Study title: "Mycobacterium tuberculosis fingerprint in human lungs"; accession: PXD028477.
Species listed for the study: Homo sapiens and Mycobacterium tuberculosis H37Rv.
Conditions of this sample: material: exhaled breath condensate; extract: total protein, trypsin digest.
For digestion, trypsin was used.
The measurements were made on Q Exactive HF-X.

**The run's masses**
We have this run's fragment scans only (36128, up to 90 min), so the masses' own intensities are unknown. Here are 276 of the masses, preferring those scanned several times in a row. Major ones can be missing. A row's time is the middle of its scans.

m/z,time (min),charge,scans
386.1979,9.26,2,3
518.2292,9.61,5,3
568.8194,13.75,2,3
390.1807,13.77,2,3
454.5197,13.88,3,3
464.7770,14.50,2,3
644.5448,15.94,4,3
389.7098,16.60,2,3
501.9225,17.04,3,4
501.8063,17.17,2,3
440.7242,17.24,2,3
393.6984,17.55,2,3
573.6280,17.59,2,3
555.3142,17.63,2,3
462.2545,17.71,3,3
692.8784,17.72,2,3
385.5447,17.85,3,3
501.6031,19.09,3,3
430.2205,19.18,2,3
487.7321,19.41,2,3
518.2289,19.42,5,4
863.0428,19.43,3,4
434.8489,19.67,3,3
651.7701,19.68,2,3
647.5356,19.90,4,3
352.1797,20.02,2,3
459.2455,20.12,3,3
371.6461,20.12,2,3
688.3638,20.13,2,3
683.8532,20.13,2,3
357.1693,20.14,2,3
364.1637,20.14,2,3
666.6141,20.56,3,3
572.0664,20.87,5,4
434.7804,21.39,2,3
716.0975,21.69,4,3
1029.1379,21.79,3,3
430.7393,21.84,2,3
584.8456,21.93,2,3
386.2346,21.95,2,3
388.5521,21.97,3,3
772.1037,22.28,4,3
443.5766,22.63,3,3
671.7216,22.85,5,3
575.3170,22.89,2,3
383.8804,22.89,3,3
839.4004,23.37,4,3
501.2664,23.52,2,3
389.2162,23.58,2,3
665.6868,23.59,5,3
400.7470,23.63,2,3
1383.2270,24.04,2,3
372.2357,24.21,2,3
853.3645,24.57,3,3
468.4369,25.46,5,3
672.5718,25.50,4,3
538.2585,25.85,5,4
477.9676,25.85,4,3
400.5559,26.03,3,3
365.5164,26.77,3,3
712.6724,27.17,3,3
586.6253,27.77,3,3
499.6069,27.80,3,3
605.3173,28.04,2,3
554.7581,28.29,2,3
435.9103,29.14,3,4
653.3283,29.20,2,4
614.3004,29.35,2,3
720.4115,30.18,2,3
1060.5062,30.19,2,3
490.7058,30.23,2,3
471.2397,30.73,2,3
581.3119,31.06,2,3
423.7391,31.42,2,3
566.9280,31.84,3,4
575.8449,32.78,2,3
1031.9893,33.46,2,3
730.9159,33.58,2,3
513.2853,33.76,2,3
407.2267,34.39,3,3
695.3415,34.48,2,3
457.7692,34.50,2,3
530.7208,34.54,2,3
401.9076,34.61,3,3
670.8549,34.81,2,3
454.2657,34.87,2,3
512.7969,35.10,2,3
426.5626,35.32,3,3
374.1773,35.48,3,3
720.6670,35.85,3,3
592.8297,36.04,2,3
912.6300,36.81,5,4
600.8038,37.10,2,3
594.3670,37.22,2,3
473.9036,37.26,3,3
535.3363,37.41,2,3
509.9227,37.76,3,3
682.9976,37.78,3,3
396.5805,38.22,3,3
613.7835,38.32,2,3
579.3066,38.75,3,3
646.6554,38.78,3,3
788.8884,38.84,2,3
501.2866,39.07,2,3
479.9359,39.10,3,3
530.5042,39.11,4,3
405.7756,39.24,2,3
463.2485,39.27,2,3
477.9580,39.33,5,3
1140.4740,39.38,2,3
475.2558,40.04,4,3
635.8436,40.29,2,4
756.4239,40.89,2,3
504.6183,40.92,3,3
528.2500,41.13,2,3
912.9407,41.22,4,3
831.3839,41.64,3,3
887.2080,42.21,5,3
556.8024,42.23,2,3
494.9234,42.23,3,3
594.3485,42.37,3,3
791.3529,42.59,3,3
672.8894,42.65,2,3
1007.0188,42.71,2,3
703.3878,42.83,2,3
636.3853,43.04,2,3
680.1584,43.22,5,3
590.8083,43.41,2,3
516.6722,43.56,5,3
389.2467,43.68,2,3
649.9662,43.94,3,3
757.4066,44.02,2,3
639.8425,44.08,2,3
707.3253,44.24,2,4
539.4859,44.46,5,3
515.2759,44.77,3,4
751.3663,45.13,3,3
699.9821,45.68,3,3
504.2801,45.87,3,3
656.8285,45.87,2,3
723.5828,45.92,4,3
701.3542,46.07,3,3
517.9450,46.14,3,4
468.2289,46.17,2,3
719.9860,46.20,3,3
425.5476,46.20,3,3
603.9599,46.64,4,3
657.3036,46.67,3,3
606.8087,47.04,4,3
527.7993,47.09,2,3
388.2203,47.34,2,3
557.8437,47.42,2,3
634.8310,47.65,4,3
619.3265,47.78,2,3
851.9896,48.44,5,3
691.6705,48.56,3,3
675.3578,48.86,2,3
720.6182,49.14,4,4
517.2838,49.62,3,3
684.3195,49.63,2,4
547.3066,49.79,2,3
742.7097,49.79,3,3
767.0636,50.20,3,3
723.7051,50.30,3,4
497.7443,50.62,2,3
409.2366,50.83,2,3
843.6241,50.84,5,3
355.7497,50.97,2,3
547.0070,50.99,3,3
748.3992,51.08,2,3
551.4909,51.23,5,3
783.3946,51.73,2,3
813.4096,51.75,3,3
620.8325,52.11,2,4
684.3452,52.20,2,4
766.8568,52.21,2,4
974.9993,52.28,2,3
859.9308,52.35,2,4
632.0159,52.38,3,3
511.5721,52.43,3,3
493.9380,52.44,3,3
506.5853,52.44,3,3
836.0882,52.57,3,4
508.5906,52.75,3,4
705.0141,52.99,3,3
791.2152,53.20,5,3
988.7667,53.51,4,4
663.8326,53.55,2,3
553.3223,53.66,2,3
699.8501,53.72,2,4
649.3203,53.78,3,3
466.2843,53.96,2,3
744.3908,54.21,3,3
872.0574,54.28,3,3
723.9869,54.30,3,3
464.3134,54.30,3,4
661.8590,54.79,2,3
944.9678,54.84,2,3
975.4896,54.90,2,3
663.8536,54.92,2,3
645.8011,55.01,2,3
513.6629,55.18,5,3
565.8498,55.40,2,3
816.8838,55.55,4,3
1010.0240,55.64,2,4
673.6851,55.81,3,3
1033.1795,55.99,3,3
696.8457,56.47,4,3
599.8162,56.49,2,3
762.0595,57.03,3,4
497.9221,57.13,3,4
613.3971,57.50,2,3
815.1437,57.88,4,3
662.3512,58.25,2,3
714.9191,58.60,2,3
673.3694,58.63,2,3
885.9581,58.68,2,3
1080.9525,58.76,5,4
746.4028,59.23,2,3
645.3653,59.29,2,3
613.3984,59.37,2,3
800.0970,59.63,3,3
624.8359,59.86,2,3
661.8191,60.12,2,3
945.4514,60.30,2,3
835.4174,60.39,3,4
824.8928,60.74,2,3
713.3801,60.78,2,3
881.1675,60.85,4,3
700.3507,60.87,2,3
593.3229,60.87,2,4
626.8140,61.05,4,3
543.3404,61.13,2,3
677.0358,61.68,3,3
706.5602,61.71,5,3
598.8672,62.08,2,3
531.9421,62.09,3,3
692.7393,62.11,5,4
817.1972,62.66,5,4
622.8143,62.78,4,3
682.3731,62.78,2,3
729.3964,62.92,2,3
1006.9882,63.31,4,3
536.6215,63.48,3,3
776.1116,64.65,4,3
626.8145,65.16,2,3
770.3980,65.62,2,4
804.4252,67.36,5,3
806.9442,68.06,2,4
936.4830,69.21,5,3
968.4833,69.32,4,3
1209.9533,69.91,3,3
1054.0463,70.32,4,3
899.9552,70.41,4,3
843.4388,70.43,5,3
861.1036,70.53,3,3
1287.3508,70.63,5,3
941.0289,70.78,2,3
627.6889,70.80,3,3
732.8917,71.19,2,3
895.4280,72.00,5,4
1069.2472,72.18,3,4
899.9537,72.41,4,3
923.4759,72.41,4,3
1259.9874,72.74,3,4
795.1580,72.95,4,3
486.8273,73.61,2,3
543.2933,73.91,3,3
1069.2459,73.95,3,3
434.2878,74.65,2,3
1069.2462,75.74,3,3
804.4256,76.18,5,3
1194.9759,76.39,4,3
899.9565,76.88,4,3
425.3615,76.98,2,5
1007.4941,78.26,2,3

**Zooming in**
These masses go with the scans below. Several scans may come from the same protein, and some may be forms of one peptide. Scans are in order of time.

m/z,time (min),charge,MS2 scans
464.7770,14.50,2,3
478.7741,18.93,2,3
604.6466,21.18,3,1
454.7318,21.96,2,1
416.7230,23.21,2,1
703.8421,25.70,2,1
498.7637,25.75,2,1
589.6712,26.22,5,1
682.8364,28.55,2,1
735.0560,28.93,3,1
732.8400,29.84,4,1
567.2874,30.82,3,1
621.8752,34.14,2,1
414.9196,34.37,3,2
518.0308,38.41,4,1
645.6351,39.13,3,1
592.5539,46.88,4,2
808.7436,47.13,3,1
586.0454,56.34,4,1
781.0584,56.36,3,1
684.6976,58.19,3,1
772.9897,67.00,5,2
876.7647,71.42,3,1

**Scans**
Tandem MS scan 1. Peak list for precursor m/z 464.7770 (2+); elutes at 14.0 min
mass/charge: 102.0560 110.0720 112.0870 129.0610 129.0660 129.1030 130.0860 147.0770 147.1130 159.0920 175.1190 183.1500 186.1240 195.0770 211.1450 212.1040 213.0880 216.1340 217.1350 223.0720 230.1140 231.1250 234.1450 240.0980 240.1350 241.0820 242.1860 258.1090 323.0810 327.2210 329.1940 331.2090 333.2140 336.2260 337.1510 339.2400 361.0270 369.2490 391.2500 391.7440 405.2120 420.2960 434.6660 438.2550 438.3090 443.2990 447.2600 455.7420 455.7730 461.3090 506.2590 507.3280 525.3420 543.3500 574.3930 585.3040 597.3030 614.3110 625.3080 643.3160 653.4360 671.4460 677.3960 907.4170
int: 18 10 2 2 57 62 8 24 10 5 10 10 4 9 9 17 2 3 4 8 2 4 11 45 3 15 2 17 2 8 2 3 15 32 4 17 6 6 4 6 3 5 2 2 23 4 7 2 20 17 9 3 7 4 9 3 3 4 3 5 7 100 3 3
What each peak is:
mz,ion
147.1130,y1 +K
234.1450,y2 +S
333.2140,y3 +V
461.3090,y4 +K
574.3930,y5 +L
671.4460,y6 +P
336.2260,y6(2+)
258.1090,b2 +EQ
129.1030,y1-18
130.0860,y1-17
216.1340,y2-18
443.2990,y4-18
653.4360,y6-18
327.2210,y6-18(2+)
391.2500,y7-18(2+)
391.7440,y7-17(2+)
240.0980,b2-18
241.0820,b2-17
337.1510,b3-18
677.3960,b6-18
102.0560,a1
230.1140,a2
455.7730,precursor-18(2+)
183.1500,int(PL-28)
211.1450,int(PL)
242.1860,int(LK)
339.2400,int(PLK)
438.3090,int(PLKV)
525.3420,int(PLKVS)
Sequence: EQPLKVSK
Confidence in the match: firm, 99%
Lower-ranked matches: none close

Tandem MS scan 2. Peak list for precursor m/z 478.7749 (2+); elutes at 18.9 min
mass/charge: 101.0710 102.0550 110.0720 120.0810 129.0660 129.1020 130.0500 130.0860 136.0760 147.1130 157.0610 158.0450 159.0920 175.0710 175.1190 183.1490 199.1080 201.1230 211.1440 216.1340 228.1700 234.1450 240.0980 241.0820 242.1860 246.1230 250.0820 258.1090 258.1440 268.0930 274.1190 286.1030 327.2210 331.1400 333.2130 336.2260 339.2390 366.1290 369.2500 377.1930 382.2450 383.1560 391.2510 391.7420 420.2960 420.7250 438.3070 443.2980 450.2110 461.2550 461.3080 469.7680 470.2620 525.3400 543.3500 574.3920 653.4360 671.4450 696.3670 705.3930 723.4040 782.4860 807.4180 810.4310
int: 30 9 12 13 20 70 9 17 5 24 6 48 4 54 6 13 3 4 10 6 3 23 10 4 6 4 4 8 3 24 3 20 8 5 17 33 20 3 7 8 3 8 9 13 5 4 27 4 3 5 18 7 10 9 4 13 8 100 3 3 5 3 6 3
Compared with scan 1, this peptide measures about 28.00 Da heavier. Shared peaks include scan 1's y1, y2, y3, y4, y5, y6 and y6(2+). Moved by the same mass: scan 1's b2 to 286.1030.
What each peak is:
mz,ion
147.1130,y1 +K
234.1450,y2 +S
333.2130,y3 +V
461.3080,y4 +K
574.3920,y5 +L
671.4450,y6 +P
336.2260,y6(2+)
158.0450,b1 +[Formyl]-E
286.1030,b2 +Q
383.1560,b3 +P
723.4040,b6 +LKV
810.4310,b7 +S
129.1020,y1-18
130.0860,y1-17
216.1340,y2-18
443.2980,y4-18
653.4360,y6-18
327.2210,y6-18(2+)
391.2510,y7-18(2+)
391.7420,y7-17(2+)
268.0930,b2-18
366.1290,b3-17
705.3930,b6-18
130.0500,a1
258.1090,a2
469.7680,precursor-18(2+)
470.2620,precursor-17(2+)
183.1490,int(PL-28)
211.1440,int(PL)
228.1700,int(KV)
242.1860,int(LK)
339.2390,int(PLK)
438.3070,int(PLKV)
525.3400,int(PLKVS)
101.0710,immonium Q
102.0550,immonium E
Sequence: [Formyl]-EQPLKVSK
Confidence in the match: good, 85%
Lower-ranked matches: none close

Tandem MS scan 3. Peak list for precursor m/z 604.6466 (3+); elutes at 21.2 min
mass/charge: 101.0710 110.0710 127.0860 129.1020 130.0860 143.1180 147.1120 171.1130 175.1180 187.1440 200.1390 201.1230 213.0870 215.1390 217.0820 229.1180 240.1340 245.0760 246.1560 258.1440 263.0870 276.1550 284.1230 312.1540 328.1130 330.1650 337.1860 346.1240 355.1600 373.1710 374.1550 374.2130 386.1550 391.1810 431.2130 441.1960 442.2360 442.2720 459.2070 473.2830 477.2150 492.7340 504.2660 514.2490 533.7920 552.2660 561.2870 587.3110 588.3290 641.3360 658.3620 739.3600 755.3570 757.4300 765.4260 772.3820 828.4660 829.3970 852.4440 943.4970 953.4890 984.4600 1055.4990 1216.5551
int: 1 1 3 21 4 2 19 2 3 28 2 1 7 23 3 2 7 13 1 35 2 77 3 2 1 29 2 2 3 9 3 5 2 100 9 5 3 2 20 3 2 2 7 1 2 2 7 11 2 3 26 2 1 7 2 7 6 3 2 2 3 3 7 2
What each peak is:
mz,ion
175.1180,y1 +R
246.1560,y2 +A
374.2130,y3 +Q
473.2830,y4 +V
658.3620,y6 +AN
757.4300,y7 +V
828.4660,y8 +A
943.4970,y9 +D
200.1390,b2 +AK
772.3820,b7
984.4600,b9 +PD
492.7340,b9(2+)
1055.4990,b10 +A
641.3360,y6-17
755.3570,b7-17
101.0710,immonium Q
Sequence: AKIESENPDAVANVQAR
Confidence in the match: good, 90%
Lower-ranked matches: none close
Protein: Meromycolate extension acyl carrier protein (acpM, P9WQF3, Mycobacterium tuberculosis)

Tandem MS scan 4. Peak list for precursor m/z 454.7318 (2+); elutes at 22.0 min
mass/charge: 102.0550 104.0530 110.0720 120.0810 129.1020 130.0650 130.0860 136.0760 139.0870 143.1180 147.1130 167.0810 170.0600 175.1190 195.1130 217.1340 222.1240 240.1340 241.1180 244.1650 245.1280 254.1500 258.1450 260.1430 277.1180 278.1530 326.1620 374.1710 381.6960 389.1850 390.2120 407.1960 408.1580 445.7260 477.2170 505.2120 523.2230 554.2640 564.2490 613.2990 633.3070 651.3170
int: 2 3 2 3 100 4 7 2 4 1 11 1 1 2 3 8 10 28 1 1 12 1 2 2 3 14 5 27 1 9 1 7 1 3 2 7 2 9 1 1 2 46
What each peak is:
mz,ion
147.1130,y1 +K
278.1530,y2 +M
407.1960,y3 +E
554.2640,y4 +F
651.3170,y5 +P
326.1620,y5(2+)
390.2120,y6(2+) +K
258.1450,b2 +EK
129.1020,y1-18
130.0860,y1-17
260.1430,y2-18
389.1850,y3-18
633.3070,y5-18
381.6960,y6-17(2+)
240.1340,b2-18
241.1180,b2-17
613.2990,b5-18
102.0550,a1
445.7260,precursor-18(2+)
217.1340,int(PF-28)
245.1280,int(PF)
277.1180,int(FE)
374.1710,int(PFE)
408.1580,int(FEM)
505.2120,int(PFEM)
104.0530,immonium M
120.0810,immonium F
Sequence: EKPFEMK
Confidence in the match: firm, 99%
Lower-ranked matches: none close

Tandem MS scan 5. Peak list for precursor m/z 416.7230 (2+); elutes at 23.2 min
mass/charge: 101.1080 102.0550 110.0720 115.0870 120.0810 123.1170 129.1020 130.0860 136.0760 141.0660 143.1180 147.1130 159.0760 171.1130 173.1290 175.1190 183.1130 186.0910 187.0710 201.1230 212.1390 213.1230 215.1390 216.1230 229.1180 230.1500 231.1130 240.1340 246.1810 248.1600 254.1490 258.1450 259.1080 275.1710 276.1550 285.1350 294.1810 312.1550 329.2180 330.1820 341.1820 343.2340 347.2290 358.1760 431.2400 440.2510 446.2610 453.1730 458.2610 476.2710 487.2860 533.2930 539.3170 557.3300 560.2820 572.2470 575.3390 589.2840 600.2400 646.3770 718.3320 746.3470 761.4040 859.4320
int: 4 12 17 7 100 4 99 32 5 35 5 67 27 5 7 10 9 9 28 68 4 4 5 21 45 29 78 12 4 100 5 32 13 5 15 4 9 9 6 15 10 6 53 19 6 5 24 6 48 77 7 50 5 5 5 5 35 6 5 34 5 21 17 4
What each peak is:
mz,ion
147.1130,y1 +K
276.1550,y2 +T[Formyl]
446.2610,y4 +GI
533.2930,y5 +S
646.3770,y6 +L
761.4040,y7 +D
187.0710,b2 +AD
129.1020,y1-18
130.0860,y1-17
258.1450,y2-18
159.0760,a2
101.1080,immonium K
Sequence: ADLSGIT[Formyl]K
Confidence in the match: fair, 65%
Lower-ranked matches: ADLS[Formyl]GITK (speculative, 15%)
Positional isomers that this scan does not fully resolve.

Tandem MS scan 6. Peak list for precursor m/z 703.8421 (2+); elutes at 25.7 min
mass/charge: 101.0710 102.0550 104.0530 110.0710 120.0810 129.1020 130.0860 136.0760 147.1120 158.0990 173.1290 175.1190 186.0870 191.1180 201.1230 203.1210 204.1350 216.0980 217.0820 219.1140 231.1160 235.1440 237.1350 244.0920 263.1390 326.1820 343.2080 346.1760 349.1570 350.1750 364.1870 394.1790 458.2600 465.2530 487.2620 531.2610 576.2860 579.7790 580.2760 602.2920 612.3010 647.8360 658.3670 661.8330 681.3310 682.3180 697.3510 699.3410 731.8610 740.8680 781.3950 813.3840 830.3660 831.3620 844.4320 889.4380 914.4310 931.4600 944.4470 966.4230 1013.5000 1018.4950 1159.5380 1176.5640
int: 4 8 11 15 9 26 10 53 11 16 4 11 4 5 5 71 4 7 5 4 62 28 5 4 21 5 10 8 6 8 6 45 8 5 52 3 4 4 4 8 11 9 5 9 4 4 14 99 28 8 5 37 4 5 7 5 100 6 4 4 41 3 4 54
What each peak is:
mz,ion
175.1190,y1 +R
343.2080,y3 +PA
487.2620,y5 +GS
602.2920,y6 +D
699.3410,y7 +P
350.1750,y7(2+)
813.3840,y8 +N
914.4310,y9 +T
1013.5000,y10 +V
1176.5640,y11 +Y
231.1160,b2 +MV
394.1790,b3 +Y
326.1820,y3-17
681.3310,y7-18
682.3180,y7-17
1159.5380,y11-17
579.7790,y11-18(2+)
580.2760,y11-17(2+)
576.2860,b5-18
203.1210,a2
173.1290,int(VT-28)
201.1230,int(VT)
216.0980,int(TN)
235.1440,int(VY-28)
263.1390,int(VY)
346.1760,int(YVT-18)
364.1870,int(YVT)
104.0530,immonium M
136.0760,immonium Y
Sequence: MVYVTNPDGSPAR
Confidence in the match: firm, 99%
Lower-ranked matches: none close

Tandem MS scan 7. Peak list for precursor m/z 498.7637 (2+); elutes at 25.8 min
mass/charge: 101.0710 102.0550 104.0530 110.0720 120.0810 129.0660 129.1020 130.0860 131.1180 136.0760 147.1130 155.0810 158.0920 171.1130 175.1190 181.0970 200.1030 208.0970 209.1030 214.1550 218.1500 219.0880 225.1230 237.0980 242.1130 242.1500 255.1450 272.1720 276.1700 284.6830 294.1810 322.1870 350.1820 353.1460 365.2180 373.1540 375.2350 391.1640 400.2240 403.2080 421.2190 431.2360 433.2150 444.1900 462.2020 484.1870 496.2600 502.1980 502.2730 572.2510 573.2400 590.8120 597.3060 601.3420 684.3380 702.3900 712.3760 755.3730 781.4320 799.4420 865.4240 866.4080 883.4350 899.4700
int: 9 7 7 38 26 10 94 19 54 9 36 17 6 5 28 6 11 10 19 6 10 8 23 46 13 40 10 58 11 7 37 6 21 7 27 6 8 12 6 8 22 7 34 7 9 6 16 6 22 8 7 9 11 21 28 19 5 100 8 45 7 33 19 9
What each peak is:
mz,ion
147.1130,y1 +K
294.1810,y2 +F
365.2180,y3 +A
496.2600,y4 +M
597.3060,y5 +T
684.3380,y6 +S
755.3730,y7 +A
883.4350,y8 +Q
242.1500,b2 +IQ
129.1020,y1-18
130.0860,y1-17
276.1700,y2-18
865.4240,y8-18
866.4080,y8-17
433.2150,y8-18(2+)
225.1230,b2-17
214.1550,a2
391.1640,int(ASTM)
101.0710,immonium Q
104.0530,immonium M
120.0810,immonium F
Sequence: IQASTMAFK
Confidence in the match: firm, 99%
Lower-ranked matches: none close
Protein: Transgelin-2 (TAGLN2, P37802)

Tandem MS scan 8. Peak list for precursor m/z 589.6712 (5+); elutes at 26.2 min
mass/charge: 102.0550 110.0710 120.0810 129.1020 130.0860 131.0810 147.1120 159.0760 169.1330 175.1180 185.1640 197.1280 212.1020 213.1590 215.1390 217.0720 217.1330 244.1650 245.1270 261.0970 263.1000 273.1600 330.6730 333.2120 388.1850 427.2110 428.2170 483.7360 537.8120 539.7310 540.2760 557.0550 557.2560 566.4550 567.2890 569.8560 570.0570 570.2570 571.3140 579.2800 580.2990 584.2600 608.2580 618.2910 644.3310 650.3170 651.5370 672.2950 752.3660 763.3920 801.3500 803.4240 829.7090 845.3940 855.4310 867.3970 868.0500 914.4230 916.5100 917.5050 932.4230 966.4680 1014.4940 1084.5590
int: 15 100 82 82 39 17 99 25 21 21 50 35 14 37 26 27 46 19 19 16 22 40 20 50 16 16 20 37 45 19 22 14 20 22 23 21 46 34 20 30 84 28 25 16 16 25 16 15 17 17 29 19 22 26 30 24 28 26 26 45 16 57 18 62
What each peak is:
mz,ion
147.1120,y1 +K
273.1600,y5(2+)
330.6730,y6(2+) +D
388.1850,y7(2+) +D
539.7310,y10(2+) +GMD
608.2580,y11(2+) +H
672.2950,y12(2+) +Q
569.8560,y27(5+)
197.1280,b2 +VP
129.1020,y1-18
130.0860,y1-17
169.1330,a2
110.0710,immonium H
120.0810,immonium F
570.0570,y27(5+) M+1
570.2570,y27(5+) M+2
Sequence: VPFDAATLHTSTAM[Oxidation]AAQHGMDDDGRGQK
Confidence in the match: good, 90%
Lower-ranked matches: none close

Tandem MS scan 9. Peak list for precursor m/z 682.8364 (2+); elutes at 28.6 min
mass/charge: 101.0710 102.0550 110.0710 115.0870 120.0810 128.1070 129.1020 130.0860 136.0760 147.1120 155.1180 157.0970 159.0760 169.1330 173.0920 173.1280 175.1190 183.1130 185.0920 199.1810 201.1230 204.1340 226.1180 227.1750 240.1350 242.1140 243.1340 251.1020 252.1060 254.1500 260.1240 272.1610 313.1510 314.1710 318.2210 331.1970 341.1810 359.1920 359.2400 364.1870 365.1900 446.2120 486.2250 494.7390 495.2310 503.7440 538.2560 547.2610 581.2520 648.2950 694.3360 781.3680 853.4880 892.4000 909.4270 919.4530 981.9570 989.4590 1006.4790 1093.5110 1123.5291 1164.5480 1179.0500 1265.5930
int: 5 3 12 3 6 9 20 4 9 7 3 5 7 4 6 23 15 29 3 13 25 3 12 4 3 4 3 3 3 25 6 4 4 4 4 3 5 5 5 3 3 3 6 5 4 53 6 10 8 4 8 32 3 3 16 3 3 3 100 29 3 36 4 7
What each peak is:
mz,ion
175.1190,y1 +R
359.2400,y3 +AL
581.2520,y4 +C[Cysteinyl]
694.3360,y5 +L
781.3680,y6 +S
909.4270,y7 +Q
1006.4790,y8 +P
503.7440,y8(2+)
1093.5110,y9 +S
547.2610,y9(2+)
1164.5480,y10 +A
1265.5930,y11 +T
201.1230,b2 +VT
272.1610,b3 +A
359.1920,b4 +S
892.4000,y7-17
446.2120,y7-18(2+)
989.4590,y8-17
494.7390,y8-18(2+)
495.2310,y8-17(2+)
538.2560,y9-18(2+)
183.1130,b2-18
254.1500,b3-18
341.1810,b4-18
173.1280,a2
331.1970,a4
157.0970,int(SP-28)
159.0760,int(AS)
173.0920,int(TA)
185.0920,int(SP)
226.1180,int(PQ)
242.1140,int(TAS-18)
260.1240,int(TAS)
313.1510,int(SPQ)
101.0710,immonium Q
Sequence: VTASPQSLC[Cysteinyl]ALR
Confidence in the match: good, 90%
Lower-ranked matches: none close

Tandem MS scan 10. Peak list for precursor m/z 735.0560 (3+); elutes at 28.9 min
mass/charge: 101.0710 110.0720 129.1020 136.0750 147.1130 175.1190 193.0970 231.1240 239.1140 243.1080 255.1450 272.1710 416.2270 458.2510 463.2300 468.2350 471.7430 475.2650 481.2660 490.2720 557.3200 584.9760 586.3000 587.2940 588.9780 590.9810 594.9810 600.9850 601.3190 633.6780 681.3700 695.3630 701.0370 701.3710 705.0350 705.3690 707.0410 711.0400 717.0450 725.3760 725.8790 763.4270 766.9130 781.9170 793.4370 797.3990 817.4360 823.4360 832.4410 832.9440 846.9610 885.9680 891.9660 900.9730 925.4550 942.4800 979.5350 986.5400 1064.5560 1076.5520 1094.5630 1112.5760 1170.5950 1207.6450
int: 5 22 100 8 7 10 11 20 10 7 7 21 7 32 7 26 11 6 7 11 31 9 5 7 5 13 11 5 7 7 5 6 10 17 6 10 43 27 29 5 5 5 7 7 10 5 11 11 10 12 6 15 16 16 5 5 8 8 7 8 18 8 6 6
What each peak is:
mz,ion
175.1190,y1 +R
272.1710,y2 +P
458.2510,y3 +W
557.3200,y4 +V
587.2940,b5
942.4800,b8 +LNQ
471.7430,b8(2+)
1170.5950,b10 +ID
255.1450,y2-17
1064.5560,y16-18(2+)
468.2350,b4-18
797.3990,b7-17
925.4550,b8-17
463.2300,b8-17(2+)
193.0970,a2
101.0710,immonium Q
110.0720,immonium H
136.0750,immonium Y
Sequence: GYKHTLNQIDSVK[Hex]VWPR
Confidence in the match: good, 85%
Lower-ranked matches: none close

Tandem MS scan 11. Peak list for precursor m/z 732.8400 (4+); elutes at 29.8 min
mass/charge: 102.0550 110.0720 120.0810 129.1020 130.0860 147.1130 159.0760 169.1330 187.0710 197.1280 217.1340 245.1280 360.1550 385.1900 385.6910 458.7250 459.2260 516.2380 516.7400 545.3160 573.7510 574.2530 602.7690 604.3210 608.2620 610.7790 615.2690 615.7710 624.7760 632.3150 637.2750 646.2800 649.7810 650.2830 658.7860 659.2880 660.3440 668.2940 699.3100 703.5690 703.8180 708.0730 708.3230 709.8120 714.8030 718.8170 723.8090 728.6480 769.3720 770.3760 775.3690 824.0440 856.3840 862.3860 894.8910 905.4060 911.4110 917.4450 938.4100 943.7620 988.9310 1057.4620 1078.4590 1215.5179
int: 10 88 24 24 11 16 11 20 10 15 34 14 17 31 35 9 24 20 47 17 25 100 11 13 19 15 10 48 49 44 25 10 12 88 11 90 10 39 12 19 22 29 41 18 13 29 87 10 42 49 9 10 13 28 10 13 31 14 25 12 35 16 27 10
Relative to scan 8, the neutral mass is about 15.99 Da lighter. Shared peaks include that scan's b2, y1 and y11(2+).
What each peak is:
mz,ion
147.1130,y1 +K
545.3160,y5
660.3440,y6 +D
775.3690,y7 +D
1078.4590,y10 +GMD
360.1550,y10(3+)
1215.5179,y11 +H
608.2620,y11(2+)
894.8910,y17(2+)
938.4100,y18(2+) +S
988.9310,y19(2+) +T
1057.4620,y20(2+) +H
824.0440,y24(3+)
862.3860,y25(3+) +D
911.4110,y26(3+) +F
943.7620,y27(3+) +P
708.0730,y27(4+)
197.1280,b2 +VP
459.2260,b4 +FD
129.1020,y1-18
130.0860,y1-17
169.1330,a2
110.0720,immonium H
120.0810,immonium F
708.3230,y27(4+) M+1
Sequence: VPFDAATLHTSTAMAAQHGMDDDGRGQK
Confidence in the match: firm, 99%
Lower-ranked matches: none close

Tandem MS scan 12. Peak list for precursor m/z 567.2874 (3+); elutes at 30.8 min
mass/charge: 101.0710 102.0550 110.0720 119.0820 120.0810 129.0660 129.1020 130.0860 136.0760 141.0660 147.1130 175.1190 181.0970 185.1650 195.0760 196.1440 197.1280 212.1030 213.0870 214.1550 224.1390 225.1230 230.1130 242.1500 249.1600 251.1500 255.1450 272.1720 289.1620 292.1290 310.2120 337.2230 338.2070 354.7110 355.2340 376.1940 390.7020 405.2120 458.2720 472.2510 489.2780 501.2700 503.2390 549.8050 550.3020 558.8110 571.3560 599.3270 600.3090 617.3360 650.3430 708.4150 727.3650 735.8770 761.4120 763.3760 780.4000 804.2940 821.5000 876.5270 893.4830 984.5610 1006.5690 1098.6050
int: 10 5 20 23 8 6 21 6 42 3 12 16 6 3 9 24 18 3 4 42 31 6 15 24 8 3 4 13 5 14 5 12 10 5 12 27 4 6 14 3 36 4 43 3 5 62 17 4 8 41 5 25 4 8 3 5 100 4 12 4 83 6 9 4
What each peak is:
mz,ion
175.1190,y1 +R
272.1720,y2 +P
458.2720,y4 +SV
571.3560,y5 +L
708.4150,y6 +H
354.7110,y6(2+)
821.5000,y7 +L
984.5610,y8 +Y
1098.6050,y9 +N
549.8050,y9(2+)
650.3430,y11(2+) +SN
735.8770,y13(2+) +GN
230.1130,b2 +TQ
763.3760,b14(2+)
255.1450,y2-17
727.3650,y13-17(2+)
212.1030,b2-18
213.0870,b2-17
101.0710,immonium Q
110.0720,immonium H
136.0760,immonium Y
Sequence: TQGNSNNYLHLSVPR
Confidence in the match: firm, 99%
Lower-ranked matches: none close

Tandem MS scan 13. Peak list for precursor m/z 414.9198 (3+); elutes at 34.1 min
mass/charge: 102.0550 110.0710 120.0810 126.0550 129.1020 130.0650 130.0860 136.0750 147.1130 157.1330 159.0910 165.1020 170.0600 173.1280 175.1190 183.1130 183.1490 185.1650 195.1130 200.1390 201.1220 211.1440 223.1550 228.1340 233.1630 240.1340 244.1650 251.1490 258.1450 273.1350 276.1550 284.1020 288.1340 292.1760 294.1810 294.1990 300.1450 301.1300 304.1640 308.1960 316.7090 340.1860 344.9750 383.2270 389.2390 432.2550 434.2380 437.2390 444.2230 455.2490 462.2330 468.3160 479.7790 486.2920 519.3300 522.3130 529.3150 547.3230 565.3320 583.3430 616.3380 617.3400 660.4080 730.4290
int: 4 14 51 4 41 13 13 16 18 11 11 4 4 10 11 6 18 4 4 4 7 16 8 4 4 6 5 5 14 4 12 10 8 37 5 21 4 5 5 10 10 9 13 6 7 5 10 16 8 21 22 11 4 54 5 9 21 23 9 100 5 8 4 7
What each peak is:
mz,ion
147.1130,y1 +K
276.1550,y2 +E
389.2390,y3 +L
486.2920,y4 +P
583.3430,y5 +P
292.1760,y5(2+)
565.3320,y10(2+)
547.3230,b5
660.4080,b6 +I
129.1020,y1-18
130.0860,y1-17
258.1450,y2-18
383.2270,b4-17
529.3150,b5-18
519.3300,a5
183.1490,int(IP-28)
195.1130,int(PP)
200.1390,int(KA)
211.1440,int(IP)
308.1960,int(IPP)
340.1860,int(PLE)
434.2380,int(KASF)
437.2390,int(PPLE)
102.0550,immonium E
120.0810,immonium F
Sequence: IKASFIPPLEK
Confidence in the match: firm, 99%
Lower-ranked matches: none close

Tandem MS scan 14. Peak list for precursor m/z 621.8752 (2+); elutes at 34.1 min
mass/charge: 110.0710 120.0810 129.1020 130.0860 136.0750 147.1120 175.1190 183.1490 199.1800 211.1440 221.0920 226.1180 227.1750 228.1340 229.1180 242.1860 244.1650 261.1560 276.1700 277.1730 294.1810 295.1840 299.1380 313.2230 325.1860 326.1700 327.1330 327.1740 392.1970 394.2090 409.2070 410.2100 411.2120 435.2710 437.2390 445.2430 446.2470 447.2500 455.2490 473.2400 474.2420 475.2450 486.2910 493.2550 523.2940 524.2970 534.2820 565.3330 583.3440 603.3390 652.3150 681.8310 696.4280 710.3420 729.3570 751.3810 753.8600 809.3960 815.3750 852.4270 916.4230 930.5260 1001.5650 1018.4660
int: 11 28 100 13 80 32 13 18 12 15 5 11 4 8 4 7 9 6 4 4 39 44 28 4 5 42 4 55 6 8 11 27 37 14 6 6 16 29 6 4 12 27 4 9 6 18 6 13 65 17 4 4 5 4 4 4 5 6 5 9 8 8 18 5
The same neutral mass as scan 13, in a different charge state and at about the same time. Recurring here: that scan's y1, y4, y5 and y10(2+).
What each peak is:
mz,ion
147.1120,y1 +K
486.2910,y4 +PLE
583.3440,y5 +P
696.4280,y6 +I
930.5260,y8 +SF
1001.5650,y9 +A
565.3330,y10(2+) +K
242.1860,b2 +IK
313.2230,b3 +A
129.1020,y1-18
130.0860,y1-17
120.0810,immonium F
Sequence: IKASFIPPLEK
Confidence in the match: firm, 99%
Lower-ranked matches: none close
Likely also present: YYTYM[Oxidation]IMNK, charge 2, m/z 621.78; its peaks: y2 261.1560, b2 327.1330, y3 392.1970, y5 652.3150, y6 815.3750, y7 916.4230

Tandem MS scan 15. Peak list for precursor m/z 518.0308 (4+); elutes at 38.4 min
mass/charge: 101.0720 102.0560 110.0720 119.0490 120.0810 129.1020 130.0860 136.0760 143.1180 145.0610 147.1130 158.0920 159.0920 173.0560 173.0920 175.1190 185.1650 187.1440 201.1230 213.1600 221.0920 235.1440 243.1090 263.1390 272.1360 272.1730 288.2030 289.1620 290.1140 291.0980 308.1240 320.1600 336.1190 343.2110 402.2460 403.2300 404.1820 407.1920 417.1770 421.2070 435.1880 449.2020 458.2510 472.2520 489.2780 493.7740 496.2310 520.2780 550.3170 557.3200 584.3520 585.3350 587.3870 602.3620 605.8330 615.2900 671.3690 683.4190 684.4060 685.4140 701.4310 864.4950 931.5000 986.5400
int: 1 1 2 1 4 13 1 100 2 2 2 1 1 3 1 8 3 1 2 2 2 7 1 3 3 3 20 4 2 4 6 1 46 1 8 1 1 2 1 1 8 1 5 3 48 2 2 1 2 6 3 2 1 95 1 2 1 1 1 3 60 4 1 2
What each peak is:
mz,ion
175.1190,y1 +R
272.1730,y2 +P
458.2510,y3 +W
557.3200,y4 +V
685.4140,y5 +K
343.2110,y5(2+)
986.5400,y8 +DSV
493.7740,y8(2+)
550.3170,y9(2+) +I
671.3690,y11(2+) +NQ
221.0920,b2 +GY
615.2900,b5 +K[Formyl]HT
158.0920,y1-17
605.8330,y10-17(2+)
496.2310,b4-18
101.0720,immonium Q
110.0720,immonium H
136.0760,immonium Y
159.0920,immonium W
Sequence: GYK[Formyl]HTLNQIDSVKVWPR
Confidence in the match: tentative, 50%
Lower-ranked matches: [Formyl]-GYKHTLNQIDSVKVWPR (speculative, 15%); GYKHT[Formyl]LNQIDSVKVWPR (speculative, 10%)
Positional isomers that this scan does not fully resolve.

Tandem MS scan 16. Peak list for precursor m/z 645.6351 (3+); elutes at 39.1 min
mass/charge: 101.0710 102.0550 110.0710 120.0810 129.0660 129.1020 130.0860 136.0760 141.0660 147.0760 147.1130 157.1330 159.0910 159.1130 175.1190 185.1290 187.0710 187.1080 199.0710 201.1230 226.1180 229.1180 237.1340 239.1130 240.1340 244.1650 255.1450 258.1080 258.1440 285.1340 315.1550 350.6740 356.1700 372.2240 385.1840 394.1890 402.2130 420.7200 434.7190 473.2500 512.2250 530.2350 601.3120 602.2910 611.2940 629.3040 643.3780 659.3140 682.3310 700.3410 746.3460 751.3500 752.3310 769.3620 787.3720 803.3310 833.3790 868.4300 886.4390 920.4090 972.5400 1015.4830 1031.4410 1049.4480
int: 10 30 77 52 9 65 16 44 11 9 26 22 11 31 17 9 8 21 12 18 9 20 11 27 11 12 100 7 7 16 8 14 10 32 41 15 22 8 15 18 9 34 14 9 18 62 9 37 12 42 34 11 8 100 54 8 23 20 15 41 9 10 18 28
What each peak is:
mz,ion
255.1450,y2 +HV
402.2130,y3 +F
473.2500,y4 +A
602.2910,y5 +E
659.3140,y6 +G
746.3460,y7 +S
833.3790,y8 +S
920.4090,y9 +S
1049.4480,y10 +E
239.1130,b2 +HT
530.2350,b5 +FSG
629.3040,b6 +V
315.1550,b6(2+)
700.3410,b7 +A
350.6740,b7(2+)
787.3720,b8 +S
394.1890,b8(2+)
886.4390,b9 +V
1015.4830,b10 +E
237.1340,y2-18
1031.4410,y10-18
512.2250,b5-18
611.2940,b6-18
682.3310,b7-18
769.3620,b8-18
385.1840,b8-18(2+)
868.4300,b9-18
434.7190,b9-18(2+)
601.3120,a6
159.1130,int(SV-28)
187.0710,int(GE)
187.1080,int(SV)
201.1230,int(VE-28)
229.1180,int(VE)
240.1340,int(VAS-18)
258.1080,int(GEA)
258.1440,int(VAS)
285.1340,int(FH)
356.1700,int(AFH)
102.0550,immonium E
110.0710,immonium H
120.0810,immonium F
Sequence: HTFSGVASVESSSGEAFHV
Confidence in the match: firm, 99%
Lower-ranked matches: none close

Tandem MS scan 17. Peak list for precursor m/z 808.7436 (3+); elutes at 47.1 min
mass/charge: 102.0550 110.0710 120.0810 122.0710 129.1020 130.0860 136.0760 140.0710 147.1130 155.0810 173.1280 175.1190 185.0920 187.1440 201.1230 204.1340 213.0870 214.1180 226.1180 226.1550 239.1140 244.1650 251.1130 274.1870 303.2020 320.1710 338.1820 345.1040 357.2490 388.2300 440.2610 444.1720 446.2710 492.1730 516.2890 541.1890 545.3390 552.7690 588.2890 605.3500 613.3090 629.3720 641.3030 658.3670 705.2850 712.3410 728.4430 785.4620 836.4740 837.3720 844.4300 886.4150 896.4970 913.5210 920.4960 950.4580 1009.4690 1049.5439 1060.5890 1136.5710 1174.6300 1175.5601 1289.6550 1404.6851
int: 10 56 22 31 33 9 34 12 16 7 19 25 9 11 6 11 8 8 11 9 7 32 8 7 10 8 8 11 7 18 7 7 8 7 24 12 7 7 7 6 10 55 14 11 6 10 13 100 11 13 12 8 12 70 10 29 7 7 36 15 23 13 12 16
What each peak is:
mz,ion
147.1130,y1 +K
605.3500,y5
920.4960,y8 +LSD
1049.5439,y9 +E
1136.5710,y10 +S
837.3720,b7
950.4580,b8 +L
552.7690,b10(2+) +PG
1175.5601,b11 +A
588.2890,b11(2+)
129.1020,y1-18
130.0860,y1-17
338.1820,y3-17
102.0550,immonium E
110.0710,immonium H
Sequence: AVEH[Carbamidomethyl]LDDLPGALSELSDLHAHK
Confidence in the match: speculative, 30%
Lower-ranked matches: AVE[Carbamidomethyl]HLDDLPGALSELSDLHAHK (speculative, 5%)
Positional isomers that this scan does not fully resolve.

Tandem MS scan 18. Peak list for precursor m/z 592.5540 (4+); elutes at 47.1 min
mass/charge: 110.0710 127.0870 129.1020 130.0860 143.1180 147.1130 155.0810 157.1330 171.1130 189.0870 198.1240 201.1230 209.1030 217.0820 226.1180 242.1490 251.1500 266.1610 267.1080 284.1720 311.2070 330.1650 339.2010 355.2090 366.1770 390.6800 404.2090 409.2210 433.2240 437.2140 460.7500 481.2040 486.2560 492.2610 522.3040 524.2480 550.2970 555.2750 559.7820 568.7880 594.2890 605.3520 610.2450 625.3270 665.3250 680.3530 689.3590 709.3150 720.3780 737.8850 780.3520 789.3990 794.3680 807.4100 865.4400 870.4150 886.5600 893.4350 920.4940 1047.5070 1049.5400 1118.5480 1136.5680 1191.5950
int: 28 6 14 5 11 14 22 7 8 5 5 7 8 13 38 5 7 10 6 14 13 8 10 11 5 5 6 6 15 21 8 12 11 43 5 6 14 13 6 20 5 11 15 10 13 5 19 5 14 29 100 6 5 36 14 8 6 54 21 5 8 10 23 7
What each peak is:
mz,ion
147.1130,y1 +K
284.1720,y2 +H
355.2090,y3 +A
605.3520,y5 +LH
720.3780,y6 +D
807.4100,y7 +S
404.2090,y7(2+)
920.4940,y8 +L
460.7500,y8(2+)
1049.5400,y9 +E
1136.5680,y10 +S
568.7880,y10(2+)
625.3270,y11(2+) +L
689.3590,y13(2+) +GA
737.8850,y14(2+) +P
171.1130,b2 +AV
437.2140,b4 +EH
550.2970,b5 +L
665.3250,b6 +D
780.3520,b7 +D
390.6800,b7(2+)
893.4350,b8 +L
1047.5070,b10 +PG
1118.5480,b11 +A
559.7820,b11(2+)
129.1020,y1-18
130.0860,y1-17
266.1610,y2-18
789.3990,y7-18
680.3530,y13-18(2+)
143.1180,a2
409.2210,a4
522.3040,a5
865.4400,a8
127.0870,int(PG-28)
155.0810,int(PG)
189.0870,int(SE-28)
201.1230,int(LS)
209.1030,int(HA)
217.0820,int(SE)
226.1180,int(PGA)
242.1490,int(GAL)
251.1500,int(HL)
267.1080,int(EH)
330.1650,int(LSE)
339.2010,int(LPGA)
366.1770,int(VEH)
481.2040,int(HLDD)
555.2750,int(PGALSE)
110.0710,immonium H
Sequence: AVEHLDDLPGALSELSDLHAHK
Confidence in the match: firm, 99%
Lower-ranked matches: none close

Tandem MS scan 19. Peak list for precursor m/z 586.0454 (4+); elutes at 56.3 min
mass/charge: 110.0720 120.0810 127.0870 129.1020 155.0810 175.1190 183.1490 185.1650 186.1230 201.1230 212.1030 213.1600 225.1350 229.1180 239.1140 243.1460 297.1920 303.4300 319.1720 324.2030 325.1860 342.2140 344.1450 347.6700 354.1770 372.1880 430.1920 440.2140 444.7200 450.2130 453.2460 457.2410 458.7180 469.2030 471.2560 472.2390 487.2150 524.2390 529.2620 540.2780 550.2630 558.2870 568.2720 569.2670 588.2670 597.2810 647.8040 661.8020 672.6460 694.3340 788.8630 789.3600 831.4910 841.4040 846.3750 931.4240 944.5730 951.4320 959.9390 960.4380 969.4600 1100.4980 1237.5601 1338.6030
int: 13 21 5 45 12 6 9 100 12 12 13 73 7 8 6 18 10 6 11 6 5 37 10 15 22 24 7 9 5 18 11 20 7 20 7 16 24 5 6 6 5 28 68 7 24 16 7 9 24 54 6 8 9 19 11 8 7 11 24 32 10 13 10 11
What each peak is:
mz,ion
175.1190,y1 +R
319.1720,y3 +GS
450.2130,y4 +M
597.2810,y5 +F
694.3340,y6 +P
347.6700,y6(2+)
841.4040,y7 +F
969.4600,y8 +Q
1100.4980,y9 +M
1237.5601,y10 +H
1338.6030,y11 +T
788.8630,y13(2+) +TH
846.3750,y14(2+) +D
931.4240,y16(2+) +GI
959.9390,y17(2+) +G
672.6460,y18(3+) +P
213.1600,b2 +LV
185.1650,a2
127.0870,int(PG-28)
155.0810,int(PG)
201.1230,int(ID-28)
212.1030,int(PGG)
229.1180,int(ID)
239.1140,int(TH)
325.1860,int(LPGG)
440.2140,int(PGGID)
110.0720,immonium H
120.0810,immonium F
789.3600,y13(2+) M+1
960.4380,y17(2+) M+1
Sequence: LVLPGGIDTHTHMQFPFMGSR
Confidence in the match: firm, 99%
Lower-ranked matches: none close

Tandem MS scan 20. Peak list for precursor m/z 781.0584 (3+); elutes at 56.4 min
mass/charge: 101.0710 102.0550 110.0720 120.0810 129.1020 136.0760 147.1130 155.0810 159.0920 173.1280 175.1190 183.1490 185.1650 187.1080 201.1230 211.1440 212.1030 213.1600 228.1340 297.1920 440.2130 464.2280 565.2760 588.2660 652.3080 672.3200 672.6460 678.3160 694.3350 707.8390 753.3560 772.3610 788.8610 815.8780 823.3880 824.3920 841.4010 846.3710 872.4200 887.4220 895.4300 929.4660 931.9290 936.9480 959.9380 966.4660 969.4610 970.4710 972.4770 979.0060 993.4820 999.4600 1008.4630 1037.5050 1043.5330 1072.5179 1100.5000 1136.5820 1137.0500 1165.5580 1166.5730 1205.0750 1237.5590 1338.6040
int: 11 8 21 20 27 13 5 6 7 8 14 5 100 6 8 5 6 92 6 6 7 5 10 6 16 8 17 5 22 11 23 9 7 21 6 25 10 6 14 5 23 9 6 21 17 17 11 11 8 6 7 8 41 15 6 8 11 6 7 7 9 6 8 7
The same neutral mass as scan 19, in a different charge state and at about the same time. The peaks in common include scan 19's y8, y9, y10, y11, y13(2+), y14(2+), y17(2+) and y18(3+).
What each peak is:
mz,ion
175.1190,y1 +R
694.3350,y6
841.4010,y7 +F
969.4610,y8 +Q
1100.5000,y9 +M
1237.5590,y10 +H
1338.6040,y11 +T
788.8610,y13(2+) +TH
846.3710,y14(2+) +D
959.9380,y17(2+) +GGI
1008.4630,y18(2+) +P
672.6460,y18(3+)
213.1600,b2 +LV
823.3880,y7-18
999.4600,y18-18(2+)
185.1650,a2
155.0810,int(PG)
183.1490,int(LP-28)
211.1440,int(LP)
212.1030,int(PGG)
228.1340,int(GGI)
440.2130,int(PGGID)
101.0710,immonium Q
110.0720,immonium H
120.0810,immonium F
970.4710,y8 M+1
Sequence: LVLPGGIDTHTHMQFPFMGSR
Confidence in the match: firm, 99%
Lower-ranked matches: none close

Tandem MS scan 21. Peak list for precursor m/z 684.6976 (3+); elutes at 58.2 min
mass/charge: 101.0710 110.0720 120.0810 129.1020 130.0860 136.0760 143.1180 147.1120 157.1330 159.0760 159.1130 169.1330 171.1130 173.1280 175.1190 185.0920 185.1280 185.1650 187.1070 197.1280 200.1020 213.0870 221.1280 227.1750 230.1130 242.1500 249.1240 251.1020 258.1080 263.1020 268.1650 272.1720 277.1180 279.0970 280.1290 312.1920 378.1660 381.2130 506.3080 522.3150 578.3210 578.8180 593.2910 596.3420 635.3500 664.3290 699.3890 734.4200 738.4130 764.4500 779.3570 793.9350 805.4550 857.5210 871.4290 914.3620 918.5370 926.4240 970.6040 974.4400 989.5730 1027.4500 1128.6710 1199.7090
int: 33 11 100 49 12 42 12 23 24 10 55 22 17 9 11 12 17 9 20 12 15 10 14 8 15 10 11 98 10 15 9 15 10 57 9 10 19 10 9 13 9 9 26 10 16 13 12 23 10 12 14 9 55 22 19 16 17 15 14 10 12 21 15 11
What each peak is:
mz,ion
147.1120,y1 +K
857.5210,y7
970.6040,y8 +L
1128.6710,y10 +SA
1199.7090,y11 +A
738.4130,y13(2+) +FE
279.0970,b2 +DY
378.1660,b3 +V
129.1020,y1-18
130.0860,y1-17
793.9350,y14-17(2+)
251.1020,a2
230.1130,int(ASA)
242.1500,int(ALG)
101.0710,immonium Q
120.0810,immonium F
136.0760,immonium Y
Sequence: DYVAQFEASALGK[Carbamidomethyl]QLNLK
Confidence in the match: speculative, 35%
Lower-ranked matches: none close

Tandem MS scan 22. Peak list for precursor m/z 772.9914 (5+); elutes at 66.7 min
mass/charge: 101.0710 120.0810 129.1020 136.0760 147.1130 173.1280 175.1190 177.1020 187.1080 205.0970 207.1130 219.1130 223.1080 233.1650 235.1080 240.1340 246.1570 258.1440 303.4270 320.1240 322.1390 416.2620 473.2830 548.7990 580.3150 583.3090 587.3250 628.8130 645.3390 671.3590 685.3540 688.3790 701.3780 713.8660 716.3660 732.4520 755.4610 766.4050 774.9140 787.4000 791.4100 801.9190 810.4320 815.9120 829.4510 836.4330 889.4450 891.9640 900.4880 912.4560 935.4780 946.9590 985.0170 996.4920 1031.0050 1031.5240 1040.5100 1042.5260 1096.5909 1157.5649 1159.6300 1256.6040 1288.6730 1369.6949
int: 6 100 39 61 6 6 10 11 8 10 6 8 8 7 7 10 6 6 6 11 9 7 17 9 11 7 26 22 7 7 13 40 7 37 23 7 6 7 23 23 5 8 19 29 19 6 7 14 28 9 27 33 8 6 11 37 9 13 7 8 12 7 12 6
What each peak is:
mz,ion
175.1190,y1 +R
246.1570,y2 +A
416.2620,y4 +GL
473.2830,y5 +G
587.3250,y6 +N
716.3660,y7 +E
829.4510,y8 +L
900.4880,y9 +A
1031.5240,y10 +M
1159.6300,y11 +K
580.3150,y11(2+)
1288.6730,y12 +E
701.3780,y13(2+) +L
774.9140,y14(2+) +F
810.4320,y15(2+) +A
891.9640,y16(2+) +Y
935.4780,y17(2+) +S
985.0170,y18(2+) +V
1042.5260,y19(2+) +D
836.4330,b8
1096.5909,b10 +LF
548.7990,b10(2+)
628.8130,b11(2+) +C[Carbamidomethyl]
1369.6949,b12 +L
685.3540,b12(2+)
713.8660,b13(2+) +G
787.4000,b14(2+) +F
815.9120,b15(2+) +G
889.4450,b16(2+) +F
946.9590,b17(2+) +D
996.4920,b18(2+) +V
766.4050,y14-17(2+)
801.9190,y15-17(2+)
1031.0050,b19-18(2+)
177.1020,int(GF-28)
187.1080,int(VS)
205.0970,int(GF)
207.1130,int(YA-28)
219.1130,int(AF)
235.1080,int(YA)
240.1340,int(EK-18)
258.1440,int(EK)
320.1240,int(GFD)
322.1390,int(SYA)
101.0710,immonium Q
120.0810,immonium F
136.0760,immonium Y
Sequence: KAINGQHSLFC[Carbamidomethyl]LGFGFDVSYAFLEKMALENGGLAR
Confidence in the match: firm, 99%
Lower-ranked matches: none close

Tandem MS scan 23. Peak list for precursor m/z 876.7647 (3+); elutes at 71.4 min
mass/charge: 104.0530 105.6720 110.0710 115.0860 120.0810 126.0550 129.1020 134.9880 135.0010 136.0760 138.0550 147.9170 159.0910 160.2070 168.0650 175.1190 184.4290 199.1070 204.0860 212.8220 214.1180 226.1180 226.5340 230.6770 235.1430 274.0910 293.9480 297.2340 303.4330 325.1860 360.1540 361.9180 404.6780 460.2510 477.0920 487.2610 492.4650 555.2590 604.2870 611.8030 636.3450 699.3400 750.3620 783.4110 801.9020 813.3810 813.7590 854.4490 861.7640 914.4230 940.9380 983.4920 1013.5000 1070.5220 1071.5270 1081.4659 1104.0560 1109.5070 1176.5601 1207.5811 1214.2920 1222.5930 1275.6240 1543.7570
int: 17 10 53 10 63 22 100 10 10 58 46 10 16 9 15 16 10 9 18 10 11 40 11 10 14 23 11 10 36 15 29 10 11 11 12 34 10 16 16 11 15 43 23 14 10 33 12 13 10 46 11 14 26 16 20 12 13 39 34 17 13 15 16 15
Against scan 6, this peptide measures about 1221.60 Da heavier. Recurring here: scan 6's y1, y5, y7, y8, y9, y10 and y11.
What each peak is:
mz,ion
175.1190,y1 +R
487.2610,y5
699.3400,y7 +PD
813.3810,y8 +N
914.4230,y9 +T
1013.5000,y10 +V
1176.5601,y11 +Y
1275.6240,y12 +V
226.1180,b3(2+) +[Formyl]-FFK
750.3620,b6 +PAM
1109.5070,b9 +PFD
555.2590,b9(2+)
1222.5930,b10 +L
611.8030,b10(2+)
360.1540,int(PFD)
104.0530,immonium M
120.0810,immonium F
136.0760,immonium Y
Sequence: [Formyl]-FFKPAMPFDLMVYVTNPDGSPAR
Confidence in the match: tentative, 50%
Lower-ranked matches: none close

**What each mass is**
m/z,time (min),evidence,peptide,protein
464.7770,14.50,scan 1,EQPLKVSK,-
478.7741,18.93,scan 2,[Formyl]-EQPLKVSK,-
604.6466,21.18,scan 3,AKIESENPDAVANVQAR,acpM
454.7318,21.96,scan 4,EKPFEMK,-
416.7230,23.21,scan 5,ADLSGIT[Formyl]K (site uncertain),-
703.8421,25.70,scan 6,MVYVTNPDGSPAR,-
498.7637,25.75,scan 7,IQASTMAFK,TAGLN2
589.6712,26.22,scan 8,VPFDAATLHTSTAM[Oxidation]AAQHGMDDDGRGQK,-
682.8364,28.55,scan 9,VTASPQSLC[Cysteinyl]ALR,-
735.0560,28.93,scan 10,GYKHTLNQIDSVK[Hex]VWPR,-
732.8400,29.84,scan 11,VPFDAATLHTSTAMAAQHGMDDDGRGQK,-
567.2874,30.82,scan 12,TQGNSNNYLHLSVPR,-
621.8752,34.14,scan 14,IKASFIPPLEK,-
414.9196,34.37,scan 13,IKASFIPPLEK,-
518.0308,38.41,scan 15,GYK[Formyl]HTLNQIDSVKVWPR (only a guess),-
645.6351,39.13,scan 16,HTFSGVASVESSSGEAFHV,-
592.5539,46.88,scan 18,AVEHLDDLPGALSELSDLHAHK,-
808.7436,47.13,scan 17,AVEH[Carbamidomethyl]LDDLPGALSELSDLHAHK (only a guess),-
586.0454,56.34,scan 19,LVLPGGIDTHTHMQFPFMGSR,-
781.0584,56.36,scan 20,LVLPGGIDTHTHMQFPFMGSR,-
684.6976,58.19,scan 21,DYVAQFEASALGK[Carbamidomethyl]QLNLK (only a guess),-
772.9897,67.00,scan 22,KAINGQHSLFC[Carbamidomethyl]LGFGFDVSYAFLEKMALENGGLAR,-
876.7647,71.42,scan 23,[Formyl]-FFKPAMPFDLMVYVTNPDGSPAR (uncertain),-